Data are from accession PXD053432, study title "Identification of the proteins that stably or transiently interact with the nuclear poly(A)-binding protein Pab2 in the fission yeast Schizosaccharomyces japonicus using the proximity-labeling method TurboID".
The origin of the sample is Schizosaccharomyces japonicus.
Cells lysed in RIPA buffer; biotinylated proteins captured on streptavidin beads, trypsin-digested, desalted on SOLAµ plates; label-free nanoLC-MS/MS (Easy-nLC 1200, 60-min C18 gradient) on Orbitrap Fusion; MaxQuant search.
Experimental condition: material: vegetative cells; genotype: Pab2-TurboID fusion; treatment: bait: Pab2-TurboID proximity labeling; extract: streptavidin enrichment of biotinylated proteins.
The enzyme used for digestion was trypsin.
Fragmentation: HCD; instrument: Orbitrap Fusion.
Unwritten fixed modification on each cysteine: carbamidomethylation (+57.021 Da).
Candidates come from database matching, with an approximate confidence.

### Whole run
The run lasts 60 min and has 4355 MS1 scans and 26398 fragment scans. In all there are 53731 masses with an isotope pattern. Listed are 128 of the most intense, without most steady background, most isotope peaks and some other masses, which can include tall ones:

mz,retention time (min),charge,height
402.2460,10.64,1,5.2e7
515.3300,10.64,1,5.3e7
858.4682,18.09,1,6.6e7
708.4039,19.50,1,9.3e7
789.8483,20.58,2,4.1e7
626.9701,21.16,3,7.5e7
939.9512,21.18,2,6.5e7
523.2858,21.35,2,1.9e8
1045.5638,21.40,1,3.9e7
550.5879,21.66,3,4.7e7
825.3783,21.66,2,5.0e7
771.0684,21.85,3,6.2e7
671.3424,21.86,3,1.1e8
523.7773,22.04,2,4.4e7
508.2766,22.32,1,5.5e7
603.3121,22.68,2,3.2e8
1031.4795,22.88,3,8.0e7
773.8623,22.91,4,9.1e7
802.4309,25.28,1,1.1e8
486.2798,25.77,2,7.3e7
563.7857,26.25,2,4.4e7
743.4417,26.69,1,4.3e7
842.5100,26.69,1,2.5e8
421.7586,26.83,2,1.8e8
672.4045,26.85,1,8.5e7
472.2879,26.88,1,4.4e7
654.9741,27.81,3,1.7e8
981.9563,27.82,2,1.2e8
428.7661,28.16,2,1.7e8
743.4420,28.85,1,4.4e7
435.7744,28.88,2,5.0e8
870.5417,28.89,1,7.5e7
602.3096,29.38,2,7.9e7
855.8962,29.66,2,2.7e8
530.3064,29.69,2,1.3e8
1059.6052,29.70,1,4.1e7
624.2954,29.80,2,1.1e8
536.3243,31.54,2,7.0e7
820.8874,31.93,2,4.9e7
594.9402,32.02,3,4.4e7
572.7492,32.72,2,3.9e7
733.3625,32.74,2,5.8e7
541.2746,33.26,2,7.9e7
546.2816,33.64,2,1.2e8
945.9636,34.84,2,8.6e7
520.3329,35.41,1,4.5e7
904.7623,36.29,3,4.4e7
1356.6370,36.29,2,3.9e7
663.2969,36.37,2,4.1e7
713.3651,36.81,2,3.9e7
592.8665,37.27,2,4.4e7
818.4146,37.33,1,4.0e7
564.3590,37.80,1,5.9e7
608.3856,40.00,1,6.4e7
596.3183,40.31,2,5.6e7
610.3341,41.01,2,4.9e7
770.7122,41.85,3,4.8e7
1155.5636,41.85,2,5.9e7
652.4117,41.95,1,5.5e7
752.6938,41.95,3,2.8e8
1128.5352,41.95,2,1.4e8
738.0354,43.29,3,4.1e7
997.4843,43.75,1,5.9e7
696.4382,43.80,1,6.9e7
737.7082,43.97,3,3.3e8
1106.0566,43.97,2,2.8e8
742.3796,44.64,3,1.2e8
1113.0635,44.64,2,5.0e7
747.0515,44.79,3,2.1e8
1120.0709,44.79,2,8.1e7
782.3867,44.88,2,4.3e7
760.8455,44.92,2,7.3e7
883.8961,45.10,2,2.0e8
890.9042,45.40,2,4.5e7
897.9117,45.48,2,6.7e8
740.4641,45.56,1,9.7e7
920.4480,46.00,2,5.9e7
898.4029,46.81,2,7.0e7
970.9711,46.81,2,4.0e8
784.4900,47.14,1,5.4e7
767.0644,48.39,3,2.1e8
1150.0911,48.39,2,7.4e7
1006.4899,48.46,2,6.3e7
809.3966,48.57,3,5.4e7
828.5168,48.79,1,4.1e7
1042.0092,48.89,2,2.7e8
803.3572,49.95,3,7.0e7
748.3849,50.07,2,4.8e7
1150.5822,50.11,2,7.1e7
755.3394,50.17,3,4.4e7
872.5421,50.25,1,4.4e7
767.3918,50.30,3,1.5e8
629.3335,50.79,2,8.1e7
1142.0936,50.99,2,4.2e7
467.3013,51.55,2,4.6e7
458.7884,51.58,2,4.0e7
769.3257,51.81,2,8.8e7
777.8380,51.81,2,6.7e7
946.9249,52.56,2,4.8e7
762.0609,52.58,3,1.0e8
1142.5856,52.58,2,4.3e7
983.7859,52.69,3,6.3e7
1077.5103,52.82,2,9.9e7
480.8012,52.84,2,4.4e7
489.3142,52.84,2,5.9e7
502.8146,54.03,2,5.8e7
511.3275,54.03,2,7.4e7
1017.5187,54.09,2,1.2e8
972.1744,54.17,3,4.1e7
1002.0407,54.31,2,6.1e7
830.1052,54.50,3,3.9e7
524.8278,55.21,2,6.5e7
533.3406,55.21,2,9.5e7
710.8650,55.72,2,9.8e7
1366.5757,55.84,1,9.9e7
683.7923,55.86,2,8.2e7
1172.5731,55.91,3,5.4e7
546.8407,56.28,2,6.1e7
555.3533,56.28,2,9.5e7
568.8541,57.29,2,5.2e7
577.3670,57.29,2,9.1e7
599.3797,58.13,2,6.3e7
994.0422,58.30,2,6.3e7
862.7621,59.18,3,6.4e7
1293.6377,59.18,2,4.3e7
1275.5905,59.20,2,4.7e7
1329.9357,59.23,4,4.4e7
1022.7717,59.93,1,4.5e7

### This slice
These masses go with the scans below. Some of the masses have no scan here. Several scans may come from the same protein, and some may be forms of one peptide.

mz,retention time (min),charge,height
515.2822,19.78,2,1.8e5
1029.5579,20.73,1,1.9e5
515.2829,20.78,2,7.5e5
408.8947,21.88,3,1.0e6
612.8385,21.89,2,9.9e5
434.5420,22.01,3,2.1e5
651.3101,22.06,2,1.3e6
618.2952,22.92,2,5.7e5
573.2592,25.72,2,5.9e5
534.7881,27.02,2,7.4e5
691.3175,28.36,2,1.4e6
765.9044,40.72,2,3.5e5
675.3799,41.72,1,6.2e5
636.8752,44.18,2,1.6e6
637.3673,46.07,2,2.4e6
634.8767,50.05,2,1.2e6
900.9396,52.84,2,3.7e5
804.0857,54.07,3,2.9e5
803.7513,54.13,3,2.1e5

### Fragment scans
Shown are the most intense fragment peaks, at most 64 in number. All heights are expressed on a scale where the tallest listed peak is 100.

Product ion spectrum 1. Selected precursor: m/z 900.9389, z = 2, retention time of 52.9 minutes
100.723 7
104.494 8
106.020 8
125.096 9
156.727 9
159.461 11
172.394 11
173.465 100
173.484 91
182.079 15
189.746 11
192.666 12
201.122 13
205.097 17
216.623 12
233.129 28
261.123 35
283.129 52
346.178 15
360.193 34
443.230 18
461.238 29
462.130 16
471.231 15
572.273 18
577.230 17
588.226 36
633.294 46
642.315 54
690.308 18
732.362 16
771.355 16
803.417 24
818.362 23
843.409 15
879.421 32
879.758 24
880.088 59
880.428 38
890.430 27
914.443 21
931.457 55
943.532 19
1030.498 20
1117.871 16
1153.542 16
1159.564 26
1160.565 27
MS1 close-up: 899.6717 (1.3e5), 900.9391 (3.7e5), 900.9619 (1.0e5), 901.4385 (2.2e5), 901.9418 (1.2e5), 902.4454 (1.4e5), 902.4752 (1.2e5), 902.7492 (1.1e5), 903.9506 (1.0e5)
Assignment: ATQEM(ox)LQIVEPYVTY
Certainty: 0.99
Annotation: 182.08: y1, 283.13: y2, 360.19: internal-PYV, 461.24: internal-PYVT, 577.23: b5, 642.32: y5, 690.31: b6, 771.36: y6, 818.36: b7, 914.44: b8-NH3, 931.46: b8, 1159.56: b10, 1160.57: b10 isotope

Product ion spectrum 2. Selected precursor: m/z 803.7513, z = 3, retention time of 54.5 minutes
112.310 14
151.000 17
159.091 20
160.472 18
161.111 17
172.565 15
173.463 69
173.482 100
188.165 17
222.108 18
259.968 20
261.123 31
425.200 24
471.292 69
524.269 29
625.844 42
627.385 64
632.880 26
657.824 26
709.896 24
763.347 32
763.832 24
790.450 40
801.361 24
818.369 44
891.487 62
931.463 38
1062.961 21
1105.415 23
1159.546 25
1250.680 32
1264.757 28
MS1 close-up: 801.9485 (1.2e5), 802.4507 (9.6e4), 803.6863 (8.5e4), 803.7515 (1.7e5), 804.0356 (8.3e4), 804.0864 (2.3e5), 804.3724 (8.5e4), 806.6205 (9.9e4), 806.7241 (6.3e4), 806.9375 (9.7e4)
Against scan 1, this peptide measures about 608.37 Da heavier. The peaks in common include scan 1's b7, b8 and b10. Moved by the same mass: that scan's y1 to 790.45 (y7 here), y2 to 891.49 (y8 here), y5 to 1250.68 (y11 here).
Assignment: ATQEM(ox)LQIVEPYVTYGVPNLK
Certainty: 0.90
Annotation: 471.29: y4, 625.84: y11^2+, 627.39: y6, 790.45: y7, 818.37: b7, 891.49: y8, 931.46: b8, 1159.55: b10, 1250.68: y11

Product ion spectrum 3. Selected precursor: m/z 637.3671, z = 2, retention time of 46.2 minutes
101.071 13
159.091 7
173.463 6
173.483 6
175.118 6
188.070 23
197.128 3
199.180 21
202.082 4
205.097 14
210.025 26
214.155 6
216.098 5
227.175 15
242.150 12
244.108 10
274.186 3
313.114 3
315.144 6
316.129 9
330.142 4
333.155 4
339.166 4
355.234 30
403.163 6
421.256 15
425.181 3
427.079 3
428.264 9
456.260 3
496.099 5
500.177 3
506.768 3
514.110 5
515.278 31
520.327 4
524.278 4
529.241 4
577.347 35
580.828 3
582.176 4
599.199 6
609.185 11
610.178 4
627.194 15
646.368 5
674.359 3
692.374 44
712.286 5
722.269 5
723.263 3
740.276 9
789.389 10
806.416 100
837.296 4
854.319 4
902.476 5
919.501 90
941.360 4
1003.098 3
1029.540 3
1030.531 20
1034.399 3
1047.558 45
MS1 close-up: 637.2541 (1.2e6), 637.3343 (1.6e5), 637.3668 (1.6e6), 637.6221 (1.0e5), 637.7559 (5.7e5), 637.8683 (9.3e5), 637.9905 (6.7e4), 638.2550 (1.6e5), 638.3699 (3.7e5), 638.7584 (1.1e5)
Assignment: LLQINN(deam)GVFVR
Certainty: 0.99
Annotation: 101.07: Q immonium, 175.12: y1, 199.18: a2, 214.16: internal-LQ-CO, 227.18: b2, 242.15: internal-LQ, 274.19: y2, 355.23: b3, 421.26: y3, 520.33: y4, 524.28: y9^2+, 577.35: y5, 580.83: y10^2+, 692.37: y6, 789.39: y7-NH3, 806.42: y7, 902.48: y8-NH3, 919.50: y8, 1030.53: y9-NH3, 1047.56: y9

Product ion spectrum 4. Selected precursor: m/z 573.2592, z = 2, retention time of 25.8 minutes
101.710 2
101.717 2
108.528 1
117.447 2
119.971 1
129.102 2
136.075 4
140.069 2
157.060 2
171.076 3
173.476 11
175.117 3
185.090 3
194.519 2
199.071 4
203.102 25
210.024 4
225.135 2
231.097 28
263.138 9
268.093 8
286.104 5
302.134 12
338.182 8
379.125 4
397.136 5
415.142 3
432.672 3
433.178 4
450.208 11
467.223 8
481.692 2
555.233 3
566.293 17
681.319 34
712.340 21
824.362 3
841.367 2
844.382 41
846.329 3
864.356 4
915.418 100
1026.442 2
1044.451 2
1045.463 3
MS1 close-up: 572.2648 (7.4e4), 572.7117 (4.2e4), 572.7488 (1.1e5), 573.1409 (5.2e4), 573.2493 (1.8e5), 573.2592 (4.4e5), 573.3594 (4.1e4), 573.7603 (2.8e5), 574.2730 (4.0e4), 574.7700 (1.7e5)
Assignment: TEAYDVEYR
Certainty: 0.99
Annotation: 136.08: Y immonium, 175.12: y1, 203.10: a2, 231.10: b2, 302.13: b3, 338.18: y2, 467.22: y3, 566.29: y4, 681.32: y5, 844.38: y6, 915.42: y7, 1026.44: y8-H2O, 1044.45: y8, 1045.46: y8 isotope

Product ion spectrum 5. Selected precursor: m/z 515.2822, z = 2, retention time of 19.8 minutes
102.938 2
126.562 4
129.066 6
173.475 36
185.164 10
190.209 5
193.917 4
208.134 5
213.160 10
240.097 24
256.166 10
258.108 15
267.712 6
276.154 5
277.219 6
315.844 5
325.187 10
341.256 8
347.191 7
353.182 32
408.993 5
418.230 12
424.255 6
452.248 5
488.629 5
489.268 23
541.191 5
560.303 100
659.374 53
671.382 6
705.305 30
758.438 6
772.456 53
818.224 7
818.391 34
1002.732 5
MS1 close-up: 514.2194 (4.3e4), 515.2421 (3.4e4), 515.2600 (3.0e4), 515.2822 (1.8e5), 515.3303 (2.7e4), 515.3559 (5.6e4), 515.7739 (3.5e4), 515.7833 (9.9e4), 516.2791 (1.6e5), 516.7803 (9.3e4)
Assignment: EQLVAAAAEK
Certainty: 0.99
Annotation: 185.16: internal-LV-CO, 213.16: internal-LV, 240.10: b2-H2O, 258.11: b2, 276.15: y2, 347.19: y3, 353.18: b3-H2O, 418.23: y4, 452.25: b4-H2O, 489.27: y5, 560.30: y6, 659.37: y7, 772.46: y8

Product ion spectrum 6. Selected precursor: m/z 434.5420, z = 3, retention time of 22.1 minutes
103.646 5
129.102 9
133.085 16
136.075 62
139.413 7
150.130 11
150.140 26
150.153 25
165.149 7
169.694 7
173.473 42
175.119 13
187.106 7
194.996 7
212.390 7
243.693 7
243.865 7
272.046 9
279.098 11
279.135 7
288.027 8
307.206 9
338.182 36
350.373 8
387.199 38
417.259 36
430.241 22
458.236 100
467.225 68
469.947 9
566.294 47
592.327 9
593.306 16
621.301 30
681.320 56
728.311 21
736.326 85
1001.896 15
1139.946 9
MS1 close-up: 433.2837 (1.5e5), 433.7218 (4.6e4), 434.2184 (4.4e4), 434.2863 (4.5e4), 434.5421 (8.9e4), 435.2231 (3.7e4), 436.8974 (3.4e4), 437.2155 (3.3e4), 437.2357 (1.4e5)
Relative to scan 4, this peptide measures about 156.10 Da heavier. Recurring here: that scan's y1, y2, y3, y4 and y5. Shifted by that mass: scan 4's b2 to 387.20 (b3 here), b3 to 458.24 (b4 here).
Assignment: RTEAYDVEYR
Certainty: 0.99
Annotation: 136.08: Y immonium, 175.12: y1, 279.10: internal-YD, 338.18: y2, 387.20: b3, 430.24: a4, 458.24: b4, 467.23: y3, 566.29: y4, 593.31: a5, 621.30: b5, 681.32: y5, 736.33: b6

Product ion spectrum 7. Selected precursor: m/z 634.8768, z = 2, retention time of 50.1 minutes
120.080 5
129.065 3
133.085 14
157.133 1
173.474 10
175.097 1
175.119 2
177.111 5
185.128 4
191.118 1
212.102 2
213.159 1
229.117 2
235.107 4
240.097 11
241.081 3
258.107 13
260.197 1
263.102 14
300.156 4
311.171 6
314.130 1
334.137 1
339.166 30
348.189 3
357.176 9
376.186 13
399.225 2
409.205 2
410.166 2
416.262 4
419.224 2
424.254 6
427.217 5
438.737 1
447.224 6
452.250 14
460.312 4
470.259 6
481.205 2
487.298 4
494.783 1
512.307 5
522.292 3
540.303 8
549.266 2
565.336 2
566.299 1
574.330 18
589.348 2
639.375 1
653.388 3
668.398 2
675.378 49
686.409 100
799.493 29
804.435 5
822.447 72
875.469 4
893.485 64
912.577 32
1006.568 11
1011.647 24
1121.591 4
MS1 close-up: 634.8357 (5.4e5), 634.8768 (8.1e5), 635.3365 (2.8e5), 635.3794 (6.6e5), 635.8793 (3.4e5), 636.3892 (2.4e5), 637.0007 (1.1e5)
Assignment: EQVLIPESLLK
Certainty: 0.99
Annotation: 213.16: internal-VL, 240.10: b2-H2O, 241.08: b2-NH3, 258.11: b2, 260.20: y2, 339.17: b3-H2O, 357.18: b3, 427.22: internal-IPES, 452.25: b4-H2O, 460.31: y4, 470.26: b4, 540.30: internal-PESLL, 565.34: b5-H2O, 668.40: y6-H2O, 686.41: y6, 799.49: y7, 912.58: y8, 1011.65: y9
Probable second peptide in the scan: FDIAFTSALQR, 2+, precursor 634.83. Ions: 175.12: y1, 263.10: b2, 376.19: b3, 416.26: y3, 447.22: b4, 487.30: y4, 574.33: y5, 675.38: y6, 822.45: y7, 893.49: y8, 1006.57: y9, 1121.59: y10

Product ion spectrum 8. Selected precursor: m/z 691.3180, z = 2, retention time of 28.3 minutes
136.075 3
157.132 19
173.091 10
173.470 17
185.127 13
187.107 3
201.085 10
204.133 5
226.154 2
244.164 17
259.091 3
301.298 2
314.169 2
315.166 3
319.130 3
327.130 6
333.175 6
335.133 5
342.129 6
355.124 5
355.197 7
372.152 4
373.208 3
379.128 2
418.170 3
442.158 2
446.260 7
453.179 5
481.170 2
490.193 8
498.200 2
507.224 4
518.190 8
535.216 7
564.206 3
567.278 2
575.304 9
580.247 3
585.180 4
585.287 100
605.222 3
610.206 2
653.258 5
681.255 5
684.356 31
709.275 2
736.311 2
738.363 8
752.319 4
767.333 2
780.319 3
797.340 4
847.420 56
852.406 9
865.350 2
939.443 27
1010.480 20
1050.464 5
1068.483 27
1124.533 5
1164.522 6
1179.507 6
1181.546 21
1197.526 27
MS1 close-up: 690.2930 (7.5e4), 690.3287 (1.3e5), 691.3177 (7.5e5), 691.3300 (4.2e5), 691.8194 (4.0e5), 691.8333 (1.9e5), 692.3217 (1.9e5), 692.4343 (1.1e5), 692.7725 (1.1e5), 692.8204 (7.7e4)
Assignment: AEGNYYVPDEPK
Certainty: 0.99
Annotation: 136.08: Y immonium, 173.09: a2, 201.09: b2, 226.15: y2-H2O, 244.16: y2, 335.13: internal-GNY, 342.13: internal-PDE, 355.12: b4-NH3, 355.20: y3-H2O, 372.15: b4, 373.21: y3, 498.20: internal-GNYY, 518.19: b5-NH3, 535.22: b5, 567.28: y5-H2O, 585.29: y5, 681.26: b6-NH3, 684.36: y6, 780.32: b7-NH3, 797.34: b7, 847.42: y7, 1010.48: y8, 1124.53: y9, 1164.52: y10-NH3, 1181.55: y10
Probable second peptide in the scan: ALEESNYELEGK, 2+, precursor 691.33. Ions: 185.13: b2, 204.13: y2, 314.17: b3, 333.18: y3, 446.26: y4, 575.30: y5, 738.36: y6, 852.41: y7, 939.44: y8, 1068.48: y9, 1197.53: y10

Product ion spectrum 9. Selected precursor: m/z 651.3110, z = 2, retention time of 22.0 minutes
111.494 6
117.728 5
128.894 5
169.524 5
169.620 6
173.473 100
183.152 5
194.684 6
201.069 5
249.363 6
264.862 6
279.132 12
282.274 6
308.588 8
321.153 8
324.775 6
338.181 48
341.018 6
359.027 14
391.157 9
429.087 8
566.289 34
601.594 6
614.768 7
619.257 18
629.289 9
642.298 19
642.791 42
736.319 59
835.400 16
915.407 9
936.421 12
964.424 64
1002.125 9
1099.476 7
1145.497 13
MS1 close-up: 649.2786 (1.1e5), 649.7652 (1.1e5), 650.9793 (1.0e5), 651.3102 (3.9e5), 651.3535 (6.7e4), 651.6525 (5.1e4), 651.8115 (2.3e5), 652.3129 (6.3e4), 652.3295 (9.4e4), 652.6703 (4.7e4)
Same neutral mass as scan 6, at another charge and at about the same time. The peaks in common include scan 6's b6, y2 and y4.
Assignment: RTEAYDVEYR
Certainty: 0.99
Annotation: 321.15: y2-NH3, 338.18: y2, 566.29: y4, 642.30: p-H2O^2+, 642.79: p-NH3^2+, 736.32: b6, 835.40: b7, 915.41: y7, 964.42: b8, 1145.50: y9

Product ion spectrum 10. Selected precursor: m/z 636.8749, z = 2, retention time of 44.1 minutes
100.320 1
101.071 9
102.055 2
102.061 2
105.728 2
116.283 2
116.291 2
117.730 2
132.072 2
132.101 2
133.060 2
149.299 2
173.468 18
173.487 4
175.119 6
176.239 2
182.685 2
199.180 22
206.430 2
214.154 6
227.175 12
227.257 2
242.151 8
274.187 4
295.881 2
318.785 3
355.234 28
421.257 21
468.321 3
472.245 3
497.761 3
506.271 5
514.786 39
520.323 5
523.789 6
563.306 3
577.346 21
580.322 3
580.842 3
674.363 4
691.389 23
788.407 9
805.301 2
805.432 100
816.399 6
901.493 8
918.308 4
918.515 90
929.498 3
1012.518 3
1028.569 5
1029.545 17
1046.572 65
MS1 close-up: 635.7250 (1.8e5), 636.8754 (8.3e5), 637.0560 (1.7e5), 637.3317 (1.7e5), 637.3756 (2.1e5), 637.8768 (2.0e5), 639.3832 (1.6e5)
Relative to scan 3, the neutral mass is about 0.98 Da lighter. The peaks in common include scan 3's b2, b3, y1, y2, y3, y4 and y5. Shifted by that mass, divided by the ion's charge: that scan's y6 to 691.39, y7 to 805.43, y8 to 918.52, y9 to 1046.57, y9^2+ to 523.79.
Assignment: LLQINNGVFVR
Certainty: 0.99
Annotation: 101.07: Q immonium, 175.12: y1, 199.18: a2, 214.15: internal-LQ-CO, 227.18: b2, 242.15: internal-LQ, 274.19: y2, 355.23: b3, 421.26: y3, 468.32: b4, 520.32: y4, 523.79: y9^2+, 577.35: y5, 674.36: y6-NH3, 691.39: y6, 788.41: y7-NH3, 805.43: y7, 901.49: y8-NH3, 918.52: y8, 1029.55: y9-NH3, 1046.57: y9

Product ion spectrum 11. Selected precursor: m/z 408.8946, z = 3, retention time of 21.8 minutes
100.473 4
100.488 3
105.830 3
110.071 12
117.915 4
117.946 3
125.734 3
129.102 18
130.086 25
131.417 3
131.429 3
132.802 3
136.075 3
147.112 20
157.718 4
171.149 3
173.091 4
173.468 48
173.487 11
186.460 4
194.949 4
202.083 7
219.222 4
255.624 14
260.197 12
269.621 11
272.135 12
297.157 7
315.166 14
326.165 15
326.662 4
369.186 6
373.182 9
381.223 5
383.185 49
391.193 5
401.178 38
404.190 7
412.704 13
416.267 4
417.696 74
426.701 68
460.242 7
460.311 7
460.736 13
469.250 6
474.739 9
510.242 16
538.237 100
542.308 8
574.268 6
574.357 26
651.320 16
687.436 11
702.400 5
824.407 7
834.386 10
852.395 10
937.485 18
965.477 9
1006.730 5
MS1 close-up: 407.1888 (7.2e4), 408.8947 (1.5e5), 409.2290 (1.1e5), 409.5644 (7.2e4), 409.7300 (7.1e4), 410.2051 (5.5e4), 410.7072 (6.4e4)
Assignment: RDEHINSLIK
Certainty: 0.99
Annotation: 110.07: H immonium, 129.10: y1-H2O, 130.09: y1-NH3, 147.11: y1, 202.08: internal-NS, 260.20: y2, 269.62: b4^2+, 272.14: b2, 297.16: internal-INS-H2O, 315.17: internal-INS, 326.17: b5^2+, 373.18: a3, 383.19: b6^2+, 401.18: b3, 417.70: b7-H2O^2+, 426.70: b7^2+, 460.31: y4, 510.24: a4, 538.24: b4, 574.36: y5, 651.32: b5, 687.44: y6, 834.39: b7-H2O, 852.40: b7, 937.49: a8, 965.48: b8

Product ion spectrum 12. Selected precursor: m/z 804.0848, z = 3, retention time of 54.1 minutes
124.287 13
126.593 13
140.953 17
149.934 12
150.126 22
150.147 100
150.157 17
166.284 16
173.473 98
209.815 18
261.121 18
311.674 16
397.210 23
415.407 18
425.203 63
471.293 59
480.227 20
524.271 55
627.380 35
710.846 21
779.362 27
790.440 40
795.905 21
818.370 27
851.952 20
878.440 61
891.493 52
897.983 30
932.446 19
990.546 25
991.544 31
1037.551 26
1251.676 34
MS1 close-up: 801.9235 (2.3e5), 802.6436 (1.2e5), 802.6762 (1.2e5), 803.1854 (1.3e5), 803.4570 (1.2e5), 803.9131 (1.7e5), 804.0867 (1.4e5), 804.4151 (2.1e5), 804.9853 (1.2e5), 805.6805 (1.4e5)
Assignment: ATQEM(ox)LQIVEPYVTYGVPNLK isolated at M+1
Certainty: 0.90
Annotation: 471.29: y4, 627.38: y6, 790.44: y7, 818.37: b7, 851.95: y15-NH3^2+, 891.49: y8, 990.55: y9, 991.54: y9 isotope

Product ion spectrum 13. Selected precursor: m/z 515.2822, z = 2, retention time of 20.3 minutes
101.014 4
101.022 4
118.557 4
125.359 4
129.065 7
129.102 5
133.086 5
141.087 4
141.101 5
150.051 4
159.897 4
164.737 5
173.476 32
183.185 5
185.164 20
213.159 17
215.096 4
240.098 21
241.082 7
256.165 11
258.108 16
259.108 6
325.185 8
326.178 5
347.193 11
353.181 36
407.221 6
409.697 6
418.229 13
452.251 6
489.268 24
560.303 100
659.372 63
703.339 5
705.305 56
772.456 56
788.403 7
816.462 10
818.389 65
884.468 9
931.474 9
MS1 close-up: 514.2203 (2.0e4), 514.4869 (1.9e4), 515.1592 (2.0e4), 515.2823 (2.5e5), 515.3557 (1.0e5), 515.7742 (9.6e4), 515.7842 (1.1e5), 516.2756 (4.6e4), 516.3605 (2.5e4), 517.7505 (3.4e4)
Same precursor as scan 5. Recurring here: scan 5's b2, y3, y4, y5, y6, y7 and y8.
Assignment: EQLVAAAAEK
Certainty: 0.99
Annotation: 129.10: y1-H2O, 185.16: internal-LV-CO, 213.16: internal-LV, 240.10: b2-H2O, 241.08: b2-NH3, 258.11: b2, 347.19: y3, 353.18: b3-H2O, 418.23: y4, 452.25: b4-H2O, 489.27: y5, 560.30: y6, 659.37: y7, 772.46: y8

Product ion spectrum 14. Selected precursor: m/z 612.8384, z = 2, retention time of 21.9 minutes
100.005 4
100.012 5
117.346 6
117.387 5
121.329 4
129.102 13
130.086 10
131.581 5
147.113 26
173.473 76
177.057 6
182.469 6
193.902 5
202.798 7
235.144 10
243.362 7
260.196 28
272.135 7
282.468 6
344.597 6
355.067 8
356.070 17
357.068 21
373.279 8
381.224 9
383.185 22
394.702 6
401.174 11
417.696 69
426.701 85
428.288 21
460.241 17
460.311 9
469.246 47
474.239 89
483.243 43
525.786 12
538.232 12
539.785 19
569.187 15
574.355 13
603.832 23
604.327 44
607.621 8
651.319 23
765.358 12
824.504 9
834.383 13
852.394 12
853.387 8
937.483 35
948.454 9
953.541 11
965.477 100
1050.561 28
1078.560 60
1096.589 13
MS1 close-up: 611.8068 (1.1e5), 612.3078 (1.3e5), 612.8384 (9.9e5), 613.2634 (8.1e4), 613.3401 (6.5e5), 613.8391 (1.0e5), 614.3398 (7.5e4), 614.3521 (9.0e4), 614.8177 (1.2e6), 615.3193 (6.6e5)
The same neutral mass as scan 11, in a different charge state and at about the same time. The peaks in common include scan 11's b6^2+, b7, b7^2+, b8, y1, y2, y4 and y5.
Assignment: RDEHINSLIK
Certainty: 0.99
Annotation: 129.10: y1-H2O, 130.09: y1-NH3, 147.11: y1, 260.20: y2, 272.14: b2, 373.28: y3, 383.19: b6^2+, 401.17: b3, 417.70: b7-H2O^2+, 426.70: b7^2+, 460.31: y4, 474.24: b8-H2O^2+, 483.24: b8^2+, 525.79: y9-H2O^2+, 538.23: b4, 539.79: b9^2+, 574.36: y5, 603.83: p-H2O^2+, 604.33: p-NH3^2+, 651.32: b5, 765.36: b6, 824.50: y7, 834.38: b7-H2O, 852.39: b7, 937.48: a8, 948.45: b8-NH3, 953.54: y8, 965.48: b8, 1050.56: y9-H2O, 1078.56: b9

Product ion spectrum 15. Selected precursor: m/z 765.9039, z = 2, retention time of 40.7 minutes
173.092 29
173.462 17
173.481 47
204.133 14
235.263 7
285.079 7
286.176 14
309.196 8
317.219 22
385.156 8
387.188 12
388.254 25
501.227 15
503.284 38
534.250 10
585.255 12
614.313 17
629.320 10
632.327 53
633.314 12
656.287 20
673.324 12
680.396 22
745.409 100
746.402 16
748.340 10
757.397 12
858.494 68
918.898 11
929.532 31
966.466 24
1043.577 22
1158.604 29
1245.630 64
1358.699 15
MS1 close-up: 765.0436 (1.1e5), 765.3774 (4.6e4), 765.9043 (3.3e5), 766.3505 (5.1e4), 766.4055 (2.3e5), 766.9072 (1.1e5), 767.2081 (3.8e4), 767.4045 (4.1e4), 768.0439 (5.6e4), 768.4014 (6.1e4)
Assignment: TALSDNAIIEN(deam)ALGK
Certainty: 0.99
Annotation: 173.09: b2, 204.13: y2, 286.18: b3, 317.22: y3, 387.19: internal-ALSD, 388.25: y4, 503.28: y5, 585.26: b6-NH3, 614.31: y6-H2O, 632.33: y6, 656.29: b7-NH3, 673.32: b7, 745.41: y7, 757.40: p-NH3^2+, 858.49: y8, 929.53: y9, 1043.58: y10, 1158.60: y11, 1245.63: y12, 1358.70: y13

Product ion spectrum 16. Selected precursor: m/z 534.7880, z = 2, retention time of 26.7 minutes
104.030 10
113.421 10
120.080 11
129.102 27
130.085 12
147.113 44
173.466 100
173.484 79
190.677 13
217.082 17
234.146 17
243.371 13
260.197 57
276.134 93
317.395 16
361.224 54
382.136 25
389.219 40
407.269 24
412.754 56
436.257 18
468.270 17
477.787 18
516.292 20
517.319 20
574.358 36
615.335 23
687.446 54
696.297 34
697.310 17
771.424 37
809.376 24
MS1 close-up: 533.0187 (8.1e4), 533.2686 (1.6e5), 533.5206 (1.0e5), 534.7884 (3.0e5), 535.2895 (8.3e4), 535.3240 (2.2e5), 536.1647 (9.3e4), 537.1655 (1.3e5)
Against scan 11, this peptide measures about 156.10 Da lighter. The peaks in common include scan 11's y1, y2, y5 and y6. Shifted by that mass: that scan's b4 to 382.14 (b3 here), b7 to 696.30 (b6 here), b8 to 809.38 (b7 here).
Assignment: DEHINSLIK
Certainty: 0.99
Annotation: 129.10: y1-H2O, 130.09: y1-NH3, 147.11: y1, 217.08: a2, 260.20: y2, 382.14: b3, 412.75: y7^2+, 468.27: y8-H2O^2+, 574.36: y5, 687.45: y6, 696.30: b6, 809.38: b7

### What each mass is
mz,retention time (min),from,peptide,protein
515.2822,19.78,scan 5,EQLVAAAAEK,rpl701
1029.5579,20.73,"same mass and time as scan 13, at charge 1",EQLVAAAAEK,rpl701
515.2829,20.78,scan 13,EQLVAAAAEK,rpl701
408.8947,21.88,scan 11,RDEHINSLIK,rpl701
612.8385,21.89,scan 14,RDEHINSLIK,rpl701
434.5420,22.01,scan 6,RTEAYDVEYR,rpl701
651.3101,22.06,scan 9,RTEAYDVEYR,rpl701
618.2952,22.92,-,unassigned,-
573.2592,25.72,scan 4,TEAYDVEYR,rpl701
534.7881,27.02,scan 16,DEHINSLIK,rpl701
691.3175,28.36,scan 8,AEGNYYVPDEPK,rpl701
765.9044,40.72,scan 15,TALSDNAIIEN(deam)ALGK,rpl701
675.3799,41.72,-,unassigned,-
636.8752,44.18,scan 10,LLQINNGVFVR,rpl701
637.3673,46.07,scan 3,LLQINN(deam)GVFVR,rpl701
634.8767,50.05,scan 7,EQVLIPESLLK,rpl701
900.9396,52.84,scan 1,ATQEM(ox)LQIVEPYVTY,rpl701
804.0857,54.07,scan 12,ATQEM(ox)LQIVEPYVTYGVPNLK isolated at M+1,rpl701
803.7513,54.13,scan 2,ATQEM(ox)LQIVEPYVTYGVPNLK,rpl701

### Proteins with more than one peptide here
- Scans 1, 2, 3, 4, 5, 6, 7, 8, 9, 10, 11, 12, 13, 14, 15 and 16: 11 peptides of 60S ribosomal protein L7 (rpl701, B6K472). These scans cover residues 12-22, 32-41, 55-64, 79-90, 116-126, 130-150, 169-183 and 239-248 of its 251 residues.